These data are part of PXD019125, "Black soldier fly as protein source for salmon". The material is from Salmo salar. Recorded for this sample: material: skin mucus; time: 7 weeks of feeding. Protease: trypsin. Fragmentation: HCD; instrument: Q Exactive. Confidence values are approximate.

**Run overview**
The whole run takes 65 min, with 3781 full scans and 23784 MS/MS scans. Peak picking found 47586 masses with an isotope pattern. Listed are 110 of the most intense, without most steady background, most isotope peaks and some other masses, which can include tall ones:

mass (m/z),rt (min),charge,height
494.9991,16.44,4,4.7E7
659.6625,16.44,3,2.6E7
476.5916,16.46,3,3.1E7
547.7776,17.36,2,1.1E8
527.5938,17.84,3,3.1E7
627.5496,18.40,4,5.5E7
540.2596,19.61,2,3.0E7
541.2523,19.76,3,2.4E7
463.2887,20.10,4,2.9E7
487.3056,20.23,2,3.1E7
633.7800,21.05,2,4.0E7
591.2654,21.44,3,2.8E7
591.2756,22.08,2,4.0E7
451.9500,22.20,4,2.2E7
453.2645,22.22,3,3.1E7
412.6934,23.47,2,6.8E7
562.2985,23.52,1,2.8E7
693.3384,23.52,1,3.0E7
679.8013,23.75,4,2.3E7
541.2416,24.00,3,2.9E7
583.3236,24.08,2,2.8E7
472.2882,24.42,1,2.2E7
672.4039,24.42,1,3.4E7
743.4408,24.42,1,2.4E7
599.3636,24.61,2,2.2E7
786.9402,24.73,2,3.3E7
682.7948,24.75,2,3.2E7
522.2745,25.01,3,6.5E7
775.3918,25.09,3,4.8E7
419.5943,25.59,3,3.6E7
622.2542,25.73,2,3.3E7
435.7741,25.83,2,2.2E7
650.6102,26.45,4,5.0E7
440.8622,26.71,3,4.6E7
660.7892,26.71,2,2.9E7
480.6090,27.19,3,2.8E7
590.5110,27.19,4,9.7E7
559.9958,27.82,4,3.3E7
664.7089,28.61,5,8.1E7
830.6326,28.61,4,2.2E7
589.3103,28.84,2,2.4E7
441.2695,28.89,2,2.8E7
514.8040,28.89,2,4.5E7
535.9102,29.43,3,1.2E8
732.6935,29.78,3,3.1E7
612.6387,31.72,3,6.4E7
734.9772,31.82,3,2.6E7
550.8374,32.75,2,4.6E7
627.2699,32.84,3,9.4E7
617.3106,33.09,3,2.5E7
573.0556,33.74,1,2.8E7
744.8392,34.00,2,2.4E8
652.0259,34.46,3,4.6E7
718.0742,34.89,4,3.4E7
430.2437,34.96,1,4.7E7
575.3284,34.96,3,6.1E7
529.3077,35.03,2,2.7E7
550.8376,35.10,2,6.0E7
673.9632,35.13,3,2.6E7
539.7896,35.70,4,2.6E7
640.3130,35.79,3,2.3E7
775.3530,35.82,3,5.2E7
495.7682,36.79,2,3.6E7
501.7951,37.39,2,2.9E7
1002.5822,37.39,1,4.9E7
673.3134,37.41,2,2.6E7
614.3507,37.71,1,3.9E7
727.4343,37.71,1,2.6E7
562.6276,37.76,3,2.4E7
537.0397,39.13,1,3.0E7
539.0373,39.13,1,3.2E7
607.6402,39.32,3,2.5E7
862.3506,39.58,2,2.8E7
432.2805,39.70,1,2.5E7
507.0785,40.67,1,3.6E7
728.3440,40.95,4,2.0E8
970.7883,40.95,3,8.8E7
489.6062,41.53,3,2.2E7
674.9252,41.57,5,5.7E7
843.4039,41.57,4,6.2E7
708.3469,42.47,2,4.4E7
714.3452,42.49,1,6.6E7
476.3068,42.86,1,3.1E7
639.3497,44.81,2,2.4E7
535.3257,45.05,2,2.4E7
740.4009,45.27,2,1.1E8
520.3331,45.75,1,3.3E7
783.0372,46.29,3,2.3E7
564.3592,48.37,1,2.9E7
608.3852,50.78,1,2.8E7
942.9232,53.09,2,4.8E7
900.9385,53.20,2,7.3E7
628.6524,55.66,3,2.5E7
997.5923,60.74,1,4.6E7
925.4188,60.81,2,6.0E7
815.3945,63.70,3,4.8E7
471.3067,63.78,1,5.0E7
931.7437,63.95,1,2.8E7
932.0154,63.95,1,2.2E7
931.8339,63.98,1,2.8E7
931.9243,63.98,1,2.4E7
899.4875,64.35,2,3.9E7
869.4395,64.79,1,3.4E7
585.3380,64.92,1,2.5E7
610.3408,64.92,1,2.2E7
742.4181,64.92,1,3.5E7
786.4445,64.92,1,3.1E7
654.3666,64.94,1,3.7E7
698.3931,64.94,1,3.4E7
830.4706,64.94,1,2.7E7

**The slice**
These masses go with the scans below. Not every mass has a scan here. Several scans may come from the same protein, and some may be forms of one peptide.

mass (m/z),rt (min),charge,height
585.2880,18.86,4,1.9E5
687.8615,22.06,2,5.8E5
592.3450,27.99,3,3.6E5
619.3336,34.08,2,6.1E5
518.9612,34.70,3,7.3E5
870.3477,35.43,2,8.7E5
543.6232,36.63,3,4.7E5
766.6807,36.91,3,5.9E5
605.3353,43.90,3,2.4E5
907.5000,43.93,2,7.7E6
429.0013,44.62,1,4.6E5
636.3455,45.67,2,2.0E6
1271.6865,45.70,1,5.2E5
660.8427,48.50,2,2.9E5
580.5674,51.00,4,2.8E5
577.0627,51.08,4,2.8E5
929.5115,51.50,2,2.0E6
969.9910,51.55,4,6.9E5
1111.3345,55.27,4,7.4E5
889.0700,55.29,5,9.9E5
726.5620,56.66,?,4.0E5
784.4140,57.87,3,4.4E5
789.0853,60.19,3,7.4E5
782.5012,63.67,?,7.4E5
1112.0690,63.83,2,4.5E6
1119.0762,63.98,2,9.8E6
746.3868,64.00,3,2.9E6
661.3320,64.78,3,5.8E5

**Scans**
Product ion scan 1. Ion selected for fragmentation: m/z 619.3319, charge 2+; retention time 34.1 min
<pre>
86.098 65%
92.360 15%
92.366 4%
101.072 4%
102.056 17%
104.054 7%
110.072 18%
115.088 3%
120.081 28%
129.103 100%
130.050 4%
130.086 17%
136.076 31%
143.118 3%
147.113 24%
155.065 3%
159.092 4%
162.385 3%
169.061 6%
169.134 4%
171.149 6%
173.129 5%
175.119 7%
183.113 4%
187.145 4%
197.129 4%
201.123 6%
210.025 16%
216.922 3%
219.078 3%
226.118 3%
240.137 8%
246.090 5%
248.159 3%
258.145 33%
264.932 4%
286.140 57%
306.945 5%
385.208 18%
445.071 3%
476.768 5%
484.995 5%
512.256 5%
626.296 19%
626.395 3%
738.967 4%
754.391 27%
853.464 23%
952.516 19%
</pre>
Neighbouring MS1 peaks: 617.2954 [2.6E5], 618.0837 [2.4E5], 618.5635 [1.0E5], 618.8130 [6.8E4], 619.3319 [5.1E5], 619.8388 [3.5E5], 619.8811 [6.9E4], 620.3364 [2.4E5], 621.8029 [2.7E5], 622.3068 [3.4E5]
Best hit: (+42.01)-SGVVVKNMSFK
Reliability: high
What each peak is: {"a1": 102.056, "immonium M": 104.054, "immonium F": 120.081, "y1-H2O": 129.103, "b1": 130.050, "y1-NH3": 130.086, "y1": 147.113, "b2-H2O": 169.061, "internal MS": 219.078, "internal NM": 246.090, "a3": 258.145, "b3": 286.140, "b4": 385.208, "y8^2": 476.768, "y4": 512.256, "y5": 626.296, "y6": 754.391, "y7": 853.464}

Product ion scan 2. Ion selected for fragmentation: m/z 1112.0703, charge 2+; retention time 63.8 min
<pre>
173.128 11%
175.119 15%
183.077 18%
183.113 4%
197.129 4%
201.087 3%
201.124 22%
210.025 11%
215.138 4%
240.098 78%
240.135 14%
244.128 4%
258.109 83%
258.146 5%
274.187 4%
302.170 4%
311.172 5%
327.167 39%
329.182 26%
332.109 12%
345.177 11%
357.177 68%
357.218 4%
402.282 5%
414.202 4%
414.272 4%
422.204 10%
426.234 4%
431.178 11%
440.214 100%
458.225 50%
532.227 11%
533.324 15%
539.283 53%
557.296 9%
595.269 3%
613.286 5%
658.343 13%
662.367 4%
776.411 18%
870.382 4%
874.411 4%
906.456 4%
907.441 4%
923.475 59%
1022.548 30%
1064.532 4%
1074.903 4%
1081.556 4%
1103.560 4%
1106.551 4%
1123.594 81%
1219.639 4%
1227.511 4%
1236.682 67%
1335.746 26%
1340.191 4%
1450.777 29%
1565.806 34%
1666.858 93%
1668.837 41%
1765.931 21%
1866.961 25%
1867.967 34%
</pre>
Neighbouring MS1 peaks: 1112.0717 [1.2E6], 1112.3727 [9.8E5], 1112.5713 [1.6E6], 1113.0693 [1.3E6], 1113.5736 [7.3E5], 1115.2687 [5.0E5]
Best hit: (+42.01)-ASGVTVTDDVITVFNEMKVR
Reliability: high
What each peak is: {"internal VT-CO": 173.128, "y1": 175.119, "b2-H2O": 183.077, "internal VT-H2O": 183.113, "internal IT-H2O": 197.129, "b2": 201.087, "internal VT": 201.124, "internal IT": 215.138, "b3-H2O": 240.098, "internal GVT-H2O": 240.135, "internal SGV": 244.128, "b3": 258.109, "internal GVT": 258.146, "y2": 274.187, "internal TVT": 302.170, "a4": 329.182, "internal TDD": 332.109, "internal SGVT": 345.177, "b4": 357.177, "y3": 402.282, "internal VTDD": 431.178, "b5-H2O": 440.214, "b5": 458.225, "y4": 533.324, "b6-H2O": 539.283, "b6": 557.296, "b7": 658.343, "y5": 662.367, "y6": 776.411, "b9-H2O": 870.382, "y7-NH3": 906.456, "y7": 923.475, "y8": 1022.548, "parent-NH3^2": 1103.560, "y9": 1123.594, "y10": 1236.682, "y11": 1335.746, "y12": 1450.777, "y13": 1565.806, "y14": 1666.858, "y15": 1765.931, "y16": 1866.961, "y16+i": 1867.967}

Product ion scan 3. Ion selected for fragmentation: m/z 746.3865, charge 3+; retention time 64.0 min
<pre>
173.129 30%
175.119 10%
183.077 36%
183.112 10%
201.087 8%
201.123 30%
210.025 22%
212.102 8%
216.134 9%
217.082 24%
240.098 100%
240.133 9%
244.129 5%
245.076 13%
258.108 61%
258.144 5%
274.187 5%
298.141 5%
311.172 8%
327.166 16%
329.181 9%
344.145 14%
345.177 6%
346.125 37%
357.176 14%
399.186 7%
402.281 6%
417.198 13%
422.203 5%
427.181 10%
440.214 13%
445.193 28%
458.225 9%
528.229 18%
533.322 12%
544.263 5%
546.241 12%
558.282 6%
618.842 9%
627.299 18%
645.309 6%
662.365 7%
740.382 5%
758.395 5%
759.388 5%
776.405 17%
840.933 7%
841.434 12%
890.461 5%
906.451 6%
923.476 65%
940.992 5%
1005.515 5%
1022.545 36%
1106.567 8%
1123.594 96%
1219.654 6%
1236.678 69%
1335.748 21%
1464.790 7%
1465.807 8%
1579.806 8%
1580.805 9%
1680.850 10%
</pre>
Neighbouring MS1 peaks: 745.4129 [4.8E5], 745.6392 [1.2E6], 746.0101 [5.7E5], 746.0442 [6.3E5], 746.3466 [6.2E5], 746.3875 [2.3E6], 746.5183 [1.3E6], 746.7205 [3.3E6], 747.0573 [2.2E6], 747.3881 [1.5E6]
Best hit: (+42.01)-ASGVTVTDEVITVFNEMKVR
Reliability: high
What each peak is: {"internal VT-CO": 173.129, "y1": 175.119, "b2-H2O": 183.077, "internal VT-H2O": 183.112, "b2": 201.087, "internal VT": 201.123, "internal TD": 217.082, "b3-H2O": 240.098, "internal GVT-H2O": 240.133, "internal SGV": 244.129, "internal DE": 245.076, "b3": 258.108, "internal GVT": 258.144, "y2": 274.187, "a4": 329.181, "internal DEV": 344.145, "internal SGVT": 345.177, "internal TDE": 346.125, "b4": 357.176, "y3": 402.281, "internal TVTD": 417.198, "b5-H2O": 440.214, "internal VTDE": 445.193, "b5": 458.225, "y4": 533.322, "y10^2": 618.842, "y5": 662.365, "parent-H2O^3": 740.382, "y6-H2O": 758.395, "y6-NH3": 759.388, "y6": 776.405, "y14^2": 840.933, "y14^2+i": 841.434, "y15^2": 890.461, "y7-NH3": 906.451, "y7": 923.476, "y16^2": 940.992, "y8-NH3": 1005.515, "y8": 1022.545, "y9-NH3": 1106.567, "y9": 1123.594, "y10-NH3": 1219.654, "y10": 1236.678, "y11": 1335.748, "y12": 1464.790, "y13": 1579.806, "y13+i": 1580.805, "y14": 1680.850}

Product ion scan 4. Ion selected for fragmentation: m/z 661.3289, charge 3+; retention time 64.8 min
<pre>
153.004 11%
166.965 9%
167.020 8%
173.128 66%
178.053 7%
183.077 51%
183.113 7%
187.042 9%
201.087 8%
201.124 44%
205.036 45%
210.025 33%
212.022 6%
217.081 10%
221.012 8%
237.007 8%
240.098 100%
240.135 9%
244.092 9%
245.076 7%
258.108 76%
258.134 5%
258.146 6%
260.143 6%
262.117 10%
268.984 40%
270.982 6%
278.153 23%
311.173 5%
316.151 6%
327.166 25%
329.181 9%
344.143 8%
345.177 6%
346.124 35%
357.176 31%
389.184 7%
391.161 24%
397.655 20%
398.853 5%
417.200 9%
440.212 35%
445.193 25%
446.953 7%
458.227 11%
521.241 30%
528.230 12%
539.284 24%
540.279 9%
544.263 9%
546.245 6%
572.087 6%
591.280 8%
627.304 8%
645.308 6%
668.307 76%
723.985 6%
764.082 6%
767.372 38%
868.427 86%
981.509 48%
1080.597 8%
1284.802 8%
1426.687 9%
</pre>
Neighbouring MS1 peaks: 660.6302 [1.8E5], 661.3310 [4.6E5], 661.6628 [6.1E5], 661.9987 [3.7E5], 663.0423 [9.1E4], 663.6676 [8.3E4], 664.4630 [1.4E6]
Compared with scan 3, the neutral mass is about 255.17 Da lighter. The peaks in common include that scan's b2, b3, b4 and b5. Moved by the same mass: that scan's y4 to 278.153 (y2 here), y6 to 521.241 (y4 here), y7 to 668.307 (y5 here), y8 to 767.372 (y6 here), y9 to 868.427 (y7 here).
Best hit: (+42.01)-ASGVTVTDEVITVFNEMK
Reliability: high
What each peak is: {"internal VT-CO": 173.128, "b2-H2O": 183.077, "internal VT-H2O": 183.113, "b2": 201.087, "internal VT": 201.124, "internal TD": 217.081, "b3-H2O": 240.098, "internal GVT-H2O": 240.135, "internal NE": 244.092, "internal DE": 245.076, "b3": 258.108, "internal GVT": 258.146, "y2-H2O": 260.143, "internal FN": 262.117, "y2": 278.153, "internal VTD": 316.151, "a4": 329.181, "internal DEV": 344.143, "internal SGVT": 345.177, "internal TDE": 346.124, "b4": 357.176, "y3-H2O": 389.184, "internal FNE": 391.161, "internal TVTD": 417.200, "b5-H2O": 440.212, "internal VTDE": 445.193, "b5": 458.227, "y4": 521.241, "b6-H2O": 539.284, "y5": 668.307, "y6": 767.372, "y7": 868.427, "y8": 981.509}

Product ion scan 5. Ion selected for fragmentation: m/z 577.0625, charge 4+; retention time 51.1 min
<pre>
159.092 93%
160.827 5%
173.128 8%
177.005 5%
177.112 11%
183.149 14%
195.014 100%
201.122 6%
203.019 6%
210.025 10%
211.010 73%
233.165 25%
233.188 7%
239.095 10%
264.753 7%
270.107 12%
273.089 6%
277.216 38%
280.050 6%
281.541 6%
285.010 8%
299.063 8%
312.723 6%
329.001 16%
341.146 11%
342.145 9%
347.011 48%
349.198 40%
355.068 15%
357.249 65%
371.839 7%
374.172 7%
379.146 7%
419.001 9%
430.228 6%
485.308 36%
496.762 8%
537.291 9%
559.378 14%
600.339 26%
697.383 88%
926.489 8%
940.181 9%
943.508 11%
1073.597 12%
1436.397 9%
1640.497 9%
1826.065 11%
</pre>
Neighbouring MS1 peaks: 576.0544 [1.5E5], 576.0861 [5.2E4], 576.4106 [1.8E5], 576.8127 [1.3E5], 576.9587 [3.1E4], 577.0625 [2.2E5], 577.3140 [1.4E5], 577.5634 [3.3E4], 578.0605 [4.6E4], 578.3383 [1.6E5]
Best hit: ETKKEDLVFIFWAPDGAPLK isolated at M+1
Reliability: fairly high
What each peak is: {"immonium W": 159.092, "internal PDG": 270.107, "internal APDG": 341.146, "y7^2": 349.198, "y3": 357.249, "y5": 485.308, "y6": 600.339, "y7": 697.383, "b8-NH3": 926.489, "b8": 943.508}

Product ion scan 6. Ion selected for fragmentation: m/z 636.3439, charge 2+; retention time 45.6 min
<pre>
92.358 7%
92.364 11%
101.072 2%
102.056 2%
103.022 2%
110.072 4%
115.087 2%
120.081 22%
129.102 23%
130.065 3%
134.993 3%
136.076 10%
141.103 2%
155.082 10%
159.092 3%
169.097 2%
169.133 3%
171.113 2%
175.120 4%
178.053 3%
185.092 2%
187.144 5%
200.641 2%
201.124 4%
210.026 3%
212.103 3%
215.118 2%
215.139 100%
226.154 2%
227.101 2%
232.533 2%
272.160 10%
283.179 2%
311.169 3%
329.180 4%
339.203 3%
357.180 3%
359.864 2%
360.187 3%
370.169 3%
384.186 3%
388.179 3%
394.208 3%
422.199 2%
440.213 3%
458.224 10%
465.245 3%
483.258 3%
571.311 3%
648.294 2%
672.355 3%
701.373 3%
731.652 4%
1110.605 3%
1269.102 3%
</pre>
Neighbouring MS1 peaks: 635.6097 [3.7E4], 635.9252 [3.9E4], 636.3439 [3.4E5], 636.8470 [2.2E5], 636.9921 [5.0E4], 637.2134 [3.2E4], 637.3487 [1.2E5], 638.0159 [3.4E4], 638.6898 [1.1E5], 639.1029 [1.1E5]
Best hit: LGGSSVVTLEGGPV
Reliability: high
What each peak is: {"immonium E": 102.056, "internal GP": 155.082, "b2": 171.113, "internal VT": 201.124, "internal GGP": 212.103, "y2": 215.139, "y3": 272.160, "y4-H2O": 311.169, "y4": 329.180, "b5-H2O": 384.186, "y5-H2O": 440.213, "y5": 458.224, "b6-H2O": 483.258, "y6": 571.311, "y7": 672.355}

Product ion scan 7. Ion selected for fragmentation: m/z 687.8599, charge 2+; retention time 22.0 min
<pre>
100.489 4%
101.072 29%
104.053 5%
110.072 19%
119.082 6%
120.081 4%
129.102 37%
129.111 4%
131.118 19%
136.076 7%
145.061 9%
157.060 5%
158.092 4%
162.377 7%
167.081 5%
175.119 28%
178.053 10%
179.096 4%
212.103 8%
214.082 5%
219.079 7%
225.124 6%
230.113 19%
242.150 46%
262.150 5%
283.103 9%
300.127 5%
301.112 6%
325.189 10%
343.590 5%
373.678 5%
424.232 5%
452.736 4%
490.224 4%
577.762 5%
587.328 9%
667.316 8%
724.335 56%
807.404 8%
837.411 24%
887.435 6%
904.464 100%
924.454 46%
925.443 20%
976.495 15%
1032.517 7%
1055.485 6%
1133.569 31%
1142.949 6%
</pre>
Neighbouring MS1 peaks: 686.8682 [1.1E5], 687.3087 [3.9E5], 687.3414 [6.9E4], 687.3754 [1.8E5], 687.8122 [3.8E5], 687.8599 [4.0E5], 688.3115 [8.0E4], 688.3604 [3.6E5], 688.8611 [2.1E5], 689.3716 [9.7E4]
Best hit: IQTQPGYANNLR
Reliability: high
What each peak is: {"immonium Q": 101.072, "immonium Y": 136.076, "y1-NH3": 158.092, "y1": 175.119, "b2-NH3": 225.124, "b2": 242.150, "internal ANN": 300.127, "b3-H2O": 325.189, "y8^2": 452.736, "y5": 587.328, "y7": 807.404, "y8-NH3": 887.435, "y8": 904.464, "y9": 1032.517, "y10": 1133.569}

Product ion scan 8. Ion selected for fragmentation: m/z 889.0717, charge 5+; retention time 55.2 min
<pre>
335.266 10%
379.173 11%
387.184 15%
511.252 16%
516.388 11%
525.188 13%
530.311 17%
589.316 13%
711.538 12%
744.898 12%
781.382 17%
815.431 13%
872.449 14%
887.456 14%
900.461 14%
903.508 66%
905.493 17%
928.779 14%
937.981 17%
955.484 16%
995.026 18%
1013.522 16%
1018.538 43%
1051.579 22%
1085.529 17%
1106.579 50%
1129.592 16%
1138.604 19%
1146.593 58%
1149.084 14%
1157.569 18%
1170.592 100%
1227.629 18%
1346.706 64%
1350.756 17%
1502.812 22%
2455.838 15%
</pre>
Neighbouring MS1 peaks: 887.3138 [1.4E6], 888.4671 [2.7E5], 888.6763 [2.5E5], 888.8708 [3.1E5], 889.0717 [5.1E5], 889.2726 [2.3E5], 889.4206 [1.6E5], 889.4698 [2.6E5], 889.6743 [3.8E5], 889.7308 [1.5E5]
Best hit: AVLFC(+57.02)LSEDKKHIILEEGQEILTGDVGVTVQDPYLHFVK isolated at M+1
Reliability: fairly high
What each peak is: {"internal LTGD": 387.184, "y4": 530.311, "y16^2": 887.456, "y7": 903.508, "y17^2": 937.981, "b17^2": 1013.522, "y8": 1018.538, "y20-H2O^2": 1106.579, "y9": 1146.593, "b20^2": 1170.592, "y10-H2O": 1227.629, "y11": 1346.706, "y13": 1502.812}

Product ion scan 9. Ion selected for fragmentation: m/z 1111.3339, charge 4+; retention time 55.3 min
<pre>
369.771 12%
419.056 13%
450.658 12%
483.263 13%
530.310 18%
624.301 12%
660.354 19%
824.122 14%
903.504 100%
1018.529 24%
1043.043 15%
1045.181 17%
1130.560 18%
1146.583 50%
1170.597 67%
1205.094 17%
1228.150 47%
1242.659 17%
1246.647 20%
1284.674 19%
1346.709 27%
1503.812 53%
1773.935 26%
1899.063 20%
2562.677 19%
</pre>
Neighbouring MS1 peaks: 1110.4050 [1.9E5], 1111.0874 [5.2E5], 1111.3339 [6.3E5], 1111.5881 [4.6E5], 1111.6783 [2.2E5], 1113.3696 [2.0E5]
Best hit: AVLFC(+57.02)LSEDKKHIILEEGQEILTGDVGVTVQDPYLHFVK isolated at M+2
Reliability: low
What each peak is: {"y4": 530.310, "y7": 903.504, "y8": 1018.529, "y9": 1146.583, "b20^2": 1170.597, "y11": 1346.709, "y16": 1773.935}

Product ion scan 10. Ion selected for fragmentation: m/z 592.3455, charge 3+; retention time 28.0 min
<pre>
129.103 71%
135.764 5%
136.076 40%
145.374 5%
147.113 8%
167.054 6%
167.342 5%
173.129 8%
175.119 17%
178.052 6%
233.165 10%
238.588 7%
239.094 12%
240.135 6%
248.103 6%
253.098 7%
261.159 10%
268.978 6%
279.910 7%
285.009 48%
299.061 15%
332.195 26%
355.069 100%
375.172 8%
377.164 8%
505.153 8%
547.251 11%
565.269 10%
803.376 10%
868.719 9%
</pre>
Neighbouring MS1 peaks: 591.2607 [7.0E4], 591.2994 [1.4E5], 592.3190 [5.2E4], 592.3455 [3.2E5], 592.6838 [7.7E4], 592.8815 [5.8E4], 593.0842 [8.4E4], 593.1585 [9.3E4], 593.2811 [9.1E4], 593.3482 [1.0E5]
Best hit: unknown

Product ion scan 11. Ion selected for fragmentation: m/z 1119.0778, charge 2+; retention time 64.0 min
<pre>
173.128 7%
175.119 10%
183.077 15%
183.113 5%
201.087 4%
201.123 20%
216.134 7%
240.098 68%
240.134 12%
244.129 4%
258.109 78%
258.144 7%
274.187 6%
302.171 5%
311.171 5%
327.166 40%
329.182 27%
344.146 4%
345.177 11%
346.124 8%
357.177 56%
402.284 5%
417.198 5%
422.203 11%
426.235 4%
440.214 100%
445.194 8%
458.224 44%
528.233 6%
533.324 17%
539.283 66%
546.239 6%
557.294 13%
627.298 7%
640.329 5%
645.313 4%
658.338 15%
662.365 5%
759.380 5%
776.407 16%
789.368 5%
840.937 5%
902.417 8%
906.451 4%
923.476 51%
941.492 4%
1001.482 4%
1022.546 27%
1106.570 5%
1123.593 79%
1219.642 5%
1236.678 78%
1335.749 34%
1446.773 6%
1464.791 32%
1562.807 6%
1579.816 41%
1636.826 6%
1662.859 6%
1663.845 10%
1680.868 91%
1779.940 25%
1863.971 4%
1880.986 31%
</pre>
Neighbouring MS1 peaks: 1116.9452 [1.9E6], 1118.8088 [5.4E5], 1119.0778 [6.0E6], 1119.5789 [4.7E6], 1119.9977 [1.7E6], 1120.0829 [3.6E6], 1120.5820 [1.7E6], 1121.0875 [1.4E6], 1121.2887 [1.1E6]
The same neutral mass as scan 3, in a different charge state and at about the same time. The peaks in common include scan 3's y8, y9, y10, y11, y12, y13, y14 and y14^2.
Best hit: (+42.01)-ASGVTVTDEVITVFNEMKVR
Reliability: high
What each peak is: {"internal VT-CO": 173.128, "y1": 175.119, "b2-H2O": 183.077, "internal VT-H2O": 183.113, "b2": 201.087, "internal VT": 201.123, "b3-H2O": 240.098, "internal GVT-H2O": 240.134, "internal SGV": 244.129, "b3": 258.109, "internal GVT": 258.144, "y2": 274.187, "internal TVT": 302.171, "a4": 329.182, "internal DEV": 344.146, "internal SGVT": 345.177, "internal TDE": 346.124, "b4": 357.177, "y3": 402.284, "internal TVTD": 417.198, "b5-H2O": 440.214, "internal VTDE": 445.194, "b5": 458.224, "y4": 533.324, "b6-H2O": 539.283, "b6": 557.294, "b7-H2O": 640.329, "b7": 658.338, "y5": 662.365, "y6-NH3": 759.380, "y6": 776.407, "y14^2": 840.937, "b9": 902.417, "y7-NH3": 906.451, "y7": 923.476, "b10": 1001.482, "y8": 1022.546, "y9-NH3": 1106.570, "y9": 1123.593, "y10-NH3": 1219.642, "y10": 1236.678, "y11": 1335.749, "y12-H2O": 1446.773, "y12": 1464.791, "y13": 1579.816, "y14-H2O": 1662.859, "y14-NH3": 1663.845, "y14": 1680.868, "y15": 1779.940, "y16-NH3": 1863.971, "y16": 1880.986}

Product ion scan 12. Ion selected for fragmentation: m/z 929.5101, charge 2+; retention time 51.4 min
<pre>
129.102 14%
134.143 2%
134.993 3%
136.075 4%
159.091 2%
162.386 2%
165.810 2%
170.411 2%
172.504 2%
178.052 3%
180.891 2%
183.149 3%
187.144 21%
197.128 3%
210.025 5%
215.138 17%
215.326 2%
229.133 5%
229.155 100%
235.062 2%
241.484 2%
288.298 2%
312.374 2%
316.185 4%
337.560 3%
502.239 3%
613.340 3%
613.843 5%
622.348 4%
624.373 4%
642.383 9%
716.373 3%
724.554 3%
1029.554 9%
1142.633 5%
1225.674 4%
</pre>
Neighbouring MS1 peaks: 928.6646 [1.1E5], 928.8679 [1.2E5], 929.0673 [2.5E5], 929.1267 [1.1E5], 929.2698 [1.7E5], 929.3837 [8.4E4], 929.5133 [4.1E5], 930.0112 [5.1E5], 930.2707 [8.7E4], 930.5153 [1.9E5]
Best hit: TLADKLGGSSVITLEGSPL
Reliability: fairly high
What each peak is: {"a2": 187.144, "b2-H2O": 197.128, "b2": 215.138, "y2": 229.155, "y3": 316.185, "b13-H2O^2": 613.340, "b13^2": 622.348, "b6-H2O": 624.373, "b6": 642.383, "y7": 716.373, "b11": 1029.554, "b12": 1142.633, "b13-H2O": 1225.674}

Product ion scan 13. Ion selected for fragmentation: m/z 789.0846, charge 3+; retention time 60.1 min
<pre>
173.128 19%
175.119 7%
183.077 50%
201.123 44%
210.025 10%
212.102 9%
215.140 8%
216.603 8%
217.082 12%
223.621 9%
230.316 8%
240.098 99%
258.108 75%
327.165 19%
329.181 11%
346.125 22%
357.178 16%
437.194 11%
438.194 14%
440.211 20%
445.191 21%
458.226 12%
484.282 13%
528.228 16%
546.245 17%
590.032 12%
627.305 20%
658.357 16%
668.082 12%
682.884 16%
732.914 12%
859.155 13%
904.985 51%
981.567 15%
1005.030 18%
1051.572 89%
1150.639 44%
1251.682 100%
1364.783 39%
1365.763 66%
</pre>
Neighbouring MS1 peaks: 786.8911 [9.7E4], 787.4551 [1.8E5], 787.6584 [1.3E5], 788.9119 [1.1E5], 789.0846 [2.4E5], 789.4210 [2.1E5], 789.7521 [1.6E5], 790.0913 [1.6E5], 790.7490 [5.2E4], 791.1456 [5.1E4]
Relative to scan 11, this peptide measures about 128.09 Da heavier. The peaks in common include that scan's b3, b4 and b5. Shifted by that mass, divided by the ion's charge: that scan's y7 to 1051.572 (y8 here), y8 to 1150.639 (y9 here), y9 to 1251.682 (y10 here), y10 to 1364.783 (y11 here), y14^2 to 904.985 (y15^2 here).
Best hit: (+42.01)-ASGVTVTDEVITVFNEMKVRK
Reliability: fairly high
What each peak is: {"internal VT-CO": 173.128, "b2-H2O": 183.077, "internal VT": 201.123, "internal IT": 215.140, "internal TD": 217.082, "b3-H2O": 240.098, "b3": 258.108, "a4": 329.181, "internal TDE": 346.125, "b4": 357.178, "b5-H2O": 440.211, "internal VTDE": 445.191, "b5": 458.226, "y11^2": 682.884, "y15^2": 904.985, "y17^2": 1005.030, "y8": 1051.572, "y9": 1150.639, "y10": 1251.682, "y11": 1364.783}

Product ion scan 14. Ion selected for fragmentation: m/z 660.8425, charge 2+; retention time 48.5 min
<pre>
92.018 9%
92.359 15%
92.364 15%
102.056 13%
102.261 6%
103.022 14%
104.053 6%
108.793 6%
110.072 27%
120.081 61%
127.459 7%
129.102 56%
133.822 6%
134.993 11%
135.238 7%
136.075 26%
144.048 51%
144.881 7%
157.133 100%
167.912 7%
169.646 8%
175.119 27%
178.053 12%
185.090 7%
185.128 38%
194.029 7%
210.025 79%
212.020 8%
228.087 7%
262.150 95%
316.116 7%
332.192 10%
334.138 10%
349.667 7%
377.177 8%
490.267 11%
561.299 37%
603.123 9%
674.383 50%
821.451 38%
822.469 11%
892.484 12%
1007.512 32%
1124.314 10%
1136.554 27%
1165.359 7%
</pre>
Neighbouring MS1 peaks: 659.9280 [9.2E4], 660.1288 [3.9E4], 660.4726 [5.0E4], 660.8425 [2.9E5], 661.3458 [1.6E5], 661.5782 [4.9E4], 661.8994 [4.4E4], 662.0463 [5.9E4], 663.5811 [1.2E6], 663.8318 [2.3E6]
Best hit: ALEDAFLAIDSR
Reliability: high
What each peak is: {"immonium E": 102.056, "immonium F": 120.081, "a2": 157.133, "y1": 175.119, "b2": 185.128, "y2": 262.150, "internal EDA": 316.116, "internal DAF": 334.138, "y3": 377.177, "y4": 490.267, "y5": 561.299, "y6": 674.383, "y7": 821.451, "y8": 892.484, "y9": 1007.512, "y10": 1136.554}

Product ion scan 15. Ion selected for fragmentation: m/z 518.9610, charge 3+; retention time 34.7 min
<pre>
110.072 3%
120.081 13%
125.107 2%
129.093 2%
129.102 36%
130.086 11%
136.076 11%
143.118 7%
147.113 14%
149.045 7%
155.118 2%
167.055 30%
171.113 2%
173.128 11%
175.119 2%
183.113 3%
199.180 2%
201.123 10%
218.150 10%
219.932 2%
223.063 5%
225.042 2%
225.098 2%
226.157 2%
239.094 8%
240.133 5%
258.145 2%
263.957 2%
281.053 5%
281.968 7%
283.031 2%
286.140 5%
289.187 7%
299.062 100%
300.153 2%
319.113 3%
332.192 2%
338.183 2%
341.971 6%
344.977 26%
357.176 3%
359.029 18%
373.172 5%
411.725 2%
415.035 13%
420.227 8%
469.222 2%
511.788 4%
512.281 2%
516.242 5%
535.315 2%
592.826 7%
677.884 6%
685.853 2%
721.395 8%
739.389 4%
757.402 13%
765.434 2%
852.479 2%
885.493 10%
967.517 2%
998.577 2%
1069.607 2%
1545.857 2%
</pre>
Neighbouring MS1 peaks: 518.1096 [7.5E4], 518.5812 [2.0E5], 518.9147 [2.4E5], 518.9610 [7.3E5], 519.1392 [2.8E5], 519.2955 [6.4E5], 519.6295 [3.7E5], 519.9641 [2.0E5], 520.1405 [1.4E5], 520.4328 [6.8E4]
Best hit: LSGLDALKSHIMAAK
Reliability: high
What each peak is: {"immonium H": 110.072, "y1-H2O": 129.102, "y1-NH3": 130.086, "y1": 147.113, "a2": 173.128, "b2-H2O": 183.113, "b2": 201.123, "y2": 218.150, "b3-H2O": 240.133, "b3": 258.145, "internal GLD": 286.140, "y3": 289.187, "internal LDA": 300.153, "internal SHI": 338.183, "internal GLDA": 357.176, "internal SGLD": 373.172, "y4": 420.227, "internal SHIM": 469.222, "b10^2": 511.788, "y10^2": 535.315, "y11^2": 592.826, "y13^2": 677.884, "y14^2": 721.395, "y7-H2O": 739.389, "y7": 757.402, "y9": 998.577}

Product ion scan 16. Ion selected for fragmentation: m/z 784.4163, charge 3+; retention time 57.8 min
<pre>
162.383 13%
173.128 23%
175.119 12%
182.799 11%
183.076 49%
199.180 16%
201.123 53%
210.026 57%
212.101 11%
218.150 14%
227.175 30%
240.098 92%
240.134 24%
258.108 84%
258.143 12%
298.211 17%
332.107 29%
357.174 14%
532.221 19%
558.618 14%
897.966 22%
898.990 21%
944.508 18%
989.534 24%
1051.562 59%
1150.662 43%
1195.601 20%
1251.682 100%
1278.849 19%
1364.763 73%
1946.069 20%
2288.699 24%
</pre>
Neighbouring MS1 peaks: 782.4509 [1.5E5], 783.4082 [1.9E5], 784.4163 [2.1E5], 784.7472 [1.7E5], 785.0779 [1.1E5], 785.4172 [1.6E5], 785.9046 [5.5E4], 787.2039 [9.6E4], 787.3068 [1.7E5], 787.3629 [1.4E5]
Compared with scan 2, the neutral mass is about 128.10 Da heavier. The peaks in common include that scan's b3 and b4. Shifted by that mass: scan 2's y7 to 1051.562 (y8 here), y9 to 1251.682 (y10 here), y10 to 1364.763 (y11 here).
Best hit: (+42.01)-ASGVTVTDDVITVFNEMKVRK
Reliability: fairly high
What each peak is: {"internal VT-CO": 173.128, "b2-H2O": 183.076, "internal VT": 201.123, "b3-H2O": 240.098, "internal GVT-H2O": 240.134, "b3": 258.108, "internal GVT": 258.143, "internal TDD": 332.107, "b4": 357.174, "y15^2": 897.966, "y8": 1051.562, "y10": 1251.682, "y11": 1364.763}

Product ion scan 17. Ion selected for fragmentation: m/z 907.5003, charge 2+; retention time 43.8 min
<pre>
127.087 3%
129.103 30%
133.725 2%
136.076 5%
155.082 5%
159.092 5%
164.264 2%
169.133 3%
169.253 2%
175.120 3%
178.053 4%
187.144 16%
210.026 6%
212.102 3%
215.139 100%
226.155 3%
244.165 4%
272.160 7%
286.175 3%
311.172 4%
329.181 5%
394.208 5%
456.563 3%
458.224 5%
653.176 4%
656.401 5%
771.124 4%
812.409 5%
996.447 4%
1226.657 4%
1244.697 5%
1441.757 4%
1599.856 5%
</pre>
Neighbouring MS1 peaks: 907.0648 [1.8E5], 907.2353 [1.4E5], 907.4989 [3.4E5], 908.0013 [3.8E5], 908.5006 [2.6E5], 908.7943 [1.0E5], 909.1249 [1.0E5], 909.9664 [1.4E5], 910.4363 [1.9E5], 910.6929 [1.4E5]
Relative to scan 6, this peptide measures about 542.31 Da heavier. Recurring here: scan 6's y3, y4 and y5.
Best hit: TLAEKLGGSSVVTLEGGPV
Reliability: fairly high
What each peak is: {"internal GP-CO": 127.087, "internal GP": 155.082, "a2": 187.144, "internal GGP": 212.102, "b2": 215.139, "y3": 272.160, "b3": 286.175, "y4-H2O": 311.172, "y4": 329.181, "y5": 458.224, "b6": 656.401, "b13-NH3": 1226.657, "b17": 1599.856}

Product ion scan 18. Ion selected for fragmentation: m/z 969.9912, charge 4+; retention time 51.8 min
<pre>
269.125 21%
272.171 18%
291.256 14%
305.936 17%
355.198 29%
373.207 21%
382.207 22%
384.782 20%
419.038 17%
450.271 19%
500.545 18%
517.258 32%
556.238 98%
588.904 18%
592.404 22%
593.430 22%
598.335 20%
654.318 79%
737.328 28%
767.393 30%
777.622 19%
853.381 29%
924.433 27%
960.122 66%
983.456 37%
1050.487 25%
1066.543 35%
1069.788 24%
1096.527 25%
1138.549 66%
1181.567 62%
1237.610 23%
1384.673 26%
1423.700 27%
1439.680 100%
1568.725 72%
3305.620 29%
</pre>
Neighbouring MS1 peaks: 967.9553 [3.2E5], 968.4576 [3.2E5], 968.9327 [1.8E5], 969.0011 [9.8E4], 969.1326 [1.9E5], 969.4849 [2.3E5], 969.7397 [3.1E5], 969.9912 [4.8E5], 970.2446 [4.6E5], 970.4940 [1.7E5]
Best hit: LGQTLTITGIPNSEATHFVINVGNSEDDIALHMNPR isolated at M+2
Reliability: low
Not ruled out: LGQTLTITGIPN(+0.98)SEATHFVINVGNSEDDIALHMNPR isolated at M+1 (very low)
The extra dalton could be deamidation or an isotope peak.
What each peak is (top candidate): {"y2": 272.171, "internal TITG": 373.207, "b4-H2O": 382.207, "y4": 517.258, "y5": 654.318, "y6": 767.393, "y9": 1066.543, "y10": 1181.567, "y14": 1568.725}

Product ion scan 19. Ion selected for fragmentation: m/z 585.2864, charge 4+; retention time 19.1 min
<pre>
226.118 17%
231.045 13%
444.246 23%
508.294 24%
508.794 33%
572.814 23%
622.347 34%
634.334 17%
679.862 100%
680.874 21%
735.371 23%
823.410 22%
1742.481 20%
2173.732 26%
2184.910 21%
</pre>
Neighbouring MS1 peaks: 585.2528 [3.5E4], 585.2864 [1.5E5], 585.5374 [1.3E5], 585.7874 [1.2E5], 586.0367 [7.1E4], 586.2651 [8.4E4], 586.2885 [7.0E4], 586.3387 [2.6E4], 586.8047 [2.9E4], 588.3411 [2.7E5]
Best hit: MDKSAGNFEDVEKPRPAYQR
Reliability: fairly high
What each peak is: {"y7^2": 444.246, "y8^2": 508.294, "y9^2": 572.814, "y10^2": 622.347, "y5": 634.334, "y11^2": 679.862}

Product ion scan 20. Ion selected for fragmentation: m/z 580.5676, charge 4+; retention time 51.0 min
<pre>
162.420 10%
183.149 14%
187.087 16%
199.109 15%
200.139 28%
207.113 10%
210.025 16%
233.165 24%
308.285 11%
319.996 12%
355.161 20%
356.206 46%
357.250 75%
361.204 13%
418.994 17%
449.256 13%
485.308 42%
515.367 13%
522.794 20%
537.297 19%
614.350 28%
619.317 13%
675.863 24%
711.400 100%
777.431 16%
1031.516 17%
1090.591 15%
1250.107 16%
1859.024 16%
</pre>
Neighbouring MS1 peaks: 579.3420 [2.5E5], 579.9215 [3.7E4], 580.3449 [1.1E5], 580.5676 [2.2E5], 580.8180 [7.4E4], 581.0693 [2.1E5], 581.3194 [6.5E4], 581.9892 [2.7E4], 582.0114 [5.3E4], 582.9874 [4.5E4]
Best hit: ETKKEDLVFIFWAPEGAPLK isolated at M+1
Reliability: fairly high
What each peak is: {"internal APEG": 355.161, "y7^2": 356.206, "y3": 357.250, "y5": 485.308, "y18^4": 522.794, "y6": 614.350, "b11^2": 675.863, "y7": 711.400}

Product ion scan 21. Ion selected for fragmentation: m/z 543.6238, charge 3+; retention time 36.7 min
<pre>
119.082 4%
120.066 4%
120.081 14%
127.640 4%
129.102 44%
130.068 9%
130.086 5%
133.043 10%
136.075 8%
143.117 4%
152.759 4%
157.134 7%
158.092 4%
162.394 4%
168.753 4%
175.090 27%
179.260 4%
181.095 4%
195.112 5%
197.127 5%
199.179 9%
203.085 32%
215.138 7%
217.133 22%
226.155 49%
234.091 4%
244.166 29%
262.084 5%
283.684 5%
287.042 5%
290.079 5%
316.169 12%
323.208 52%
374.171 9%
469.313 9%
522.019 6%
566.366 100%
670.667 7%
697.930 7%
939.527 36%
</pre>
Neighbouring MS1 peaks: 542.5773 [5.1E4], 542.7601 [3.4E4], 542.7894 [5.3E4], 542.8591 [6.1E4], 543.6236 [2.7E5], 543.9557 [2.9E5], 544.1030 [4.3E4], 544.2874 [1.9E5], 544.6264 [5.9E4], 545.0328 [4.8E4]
Best hit: MAILTC(+57.02)PFEPPKPK
Reliability: fairly high
What each peak is: {"immonium F": 120.081, "y1-H2O": 129.102, "y1-NH3": 130.086, "immonium C(cam)": 133.043, "a2": 175.090, "internal PP": 195.112, "internal LT-H2O": 197.127, "b2": 203.085, "internal LT": 215.138, "y2-H2O": 226.155, "internal TC(+57.02)-CO": 234.091, "y2": 244.166, "internal TC(+57.02)": 262.084, "y5^2": 283.684, "b3": 316.169, "internal PPK": 323.208, "internal PFE": 374.171, "y4": 469.313, "y5": 566.366, "y8": 939.527}

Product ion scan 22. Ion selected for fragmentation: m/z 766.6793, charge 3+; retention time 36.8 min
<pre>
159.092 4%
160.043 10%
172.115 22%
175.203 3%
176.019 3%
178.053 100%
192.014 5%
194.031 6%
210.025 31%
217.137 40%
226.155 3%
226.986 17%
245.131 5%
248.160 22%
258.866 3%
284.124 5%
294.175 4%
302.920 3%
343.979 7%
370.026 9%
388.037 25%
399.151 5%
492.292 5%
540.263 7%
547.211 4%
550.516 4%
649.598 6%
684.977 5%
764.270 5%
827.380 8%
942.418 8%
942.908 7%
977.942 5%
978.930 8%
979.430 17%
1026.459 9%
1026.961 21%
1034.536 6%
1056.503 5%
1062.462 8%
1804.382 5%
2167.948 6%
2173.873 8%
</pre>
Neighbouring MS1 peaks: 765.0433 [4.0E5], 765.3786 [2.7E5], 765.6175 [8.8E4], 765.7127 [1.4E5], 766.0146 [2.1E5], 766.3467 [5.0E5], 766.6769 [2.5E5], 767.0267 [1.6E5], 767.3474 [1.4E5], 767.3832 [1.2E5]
Best hit: MLPADDC(+57.02)RYALYDATYETK isolated at M+2
Reliability: fairly high
What each peak is: {"a2": 217.137, "b2": 245.131, "y2": 248.160, "internal PAD": 284.124, "internal PADD": 399.151, "y4": 540.263, "y7": 827.380, "y15^2": 942.418, "y16^2": 977.942, "y17^2": 1026.459, "y17^2+i": 1026.961}

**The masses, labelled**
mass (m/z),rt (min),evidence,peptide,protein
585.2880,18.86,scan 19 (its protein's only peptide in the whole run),MDKSAGNFEDVEKPRPAYQR,Src substrate cortactin-like isoform X1 (A0A1S3PS18) (rests on one peptide)
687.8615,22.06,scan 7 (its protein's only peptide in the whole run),IQTQPGYANNLR,MPCP (rests on one peptide)
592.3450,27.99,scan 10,unknown,-
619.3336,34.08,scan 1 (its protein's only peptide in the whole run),(+42.01)-SGVVVKNMSFK,LEG (rests on one peptide)
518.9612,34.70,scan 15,LSGLDALKSHIMAAK,T-complex protein 1 subunit epsilon (A0A1S3QB94)
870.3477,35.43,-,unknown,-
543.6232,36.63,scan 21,MAILTC(+57.02)PFEPPKPK,T-complex protein 1 subunit epsilon (A0A1S3QB94)
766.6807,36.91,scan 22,MLPADDC(+57.02)RYALYDATYETK isolated at M+2,COF2
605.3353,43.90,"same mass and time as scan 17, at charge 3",TLAEKLGGSSVVTLEGGPV,a variant or close relative of COF2
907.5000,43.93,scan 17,TLAEKLGGSSVVTLEGGPV,a variant or close relative of COF2
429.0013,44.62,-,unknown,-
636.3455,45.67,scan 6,LGGSSVVTLEGGPV,a variant or close relative of COF2
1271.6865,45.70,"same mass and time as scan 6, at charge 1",LGGSSVVTLEGGPV,a variant or close relative of COF2
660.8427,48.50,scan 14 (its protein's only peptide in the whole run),ALEDAFLAIDSR,ppm1g (rests on one peptide)
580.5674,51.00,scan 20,ETKKEDLVFIFWAPEGAPLK isolated at M+1,COF2
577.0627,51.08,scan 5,ETKKEDLVFIFWAPDGAPLK isolated at M+1,a variant or close relative of COF2
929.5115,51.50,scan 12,TLADKLGGSSVITLEGSPL,a variant or close relative of COF2
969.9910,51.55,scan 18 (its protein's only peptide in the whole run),LGQTLTITGIPNSEATHFVINVGNSEDDIALHMNPR isolated at M+2 (only a guess),"LEG, if the peptide is right (rests on one peptide)"
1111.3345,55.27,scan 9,AVLFC(+57.02)LSEDKKHIILEEGQEILTGDVGVTVQDPYLHFVK isolated at M+2 (uncertain),"a variant or close relative of COF2, if the peptide is right"
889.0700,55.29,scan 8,AVLFC(+57.02)LSEDKKHIILEEGQEILTGDVGVTVQDPYLHFVK isolated at M+1,a variant or close relative of COF2
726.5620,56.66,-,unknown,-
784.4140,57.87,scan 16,(+42.01)-ASGVTVTDDVITVFNEMKVRK,a variant or close relative of COF2
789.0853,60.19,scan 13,(+42.01)-ASGVTVTDEVITVFNEMKVRK,COF2
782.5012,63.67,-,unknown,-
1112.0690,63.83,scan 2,(+42.01)-ASGVTVTDDVITVFNEMKVR,a variant or close relative of COF2
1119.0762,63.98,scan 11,(+42.01)-ASGVTVTDEVITVFNEMKVR,COF2
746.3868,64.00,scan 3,(+42.01)-ASGVTVTDEVITVFNEMKVR,COF2
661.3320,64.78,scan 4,(+42.01)-ASGVTVTDEVITVFNEMK,COF2

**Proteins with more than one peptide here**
- Scans 2, 3, 4, 5, 6, 8, 11, 12, 13, 16, 17, 20 and 22: 12 peptides of Cofilin-2 (COF2, B5X8Y0) or of its close relatives. Scan 9 may belong here too.
- Scans 15 and 21: 2 peptides of T-complex protein 1 subunit epsilon (LOC106590610, A0A1S3QB94). These scans cover residues 28-42 and 248-261 of its 541 residues.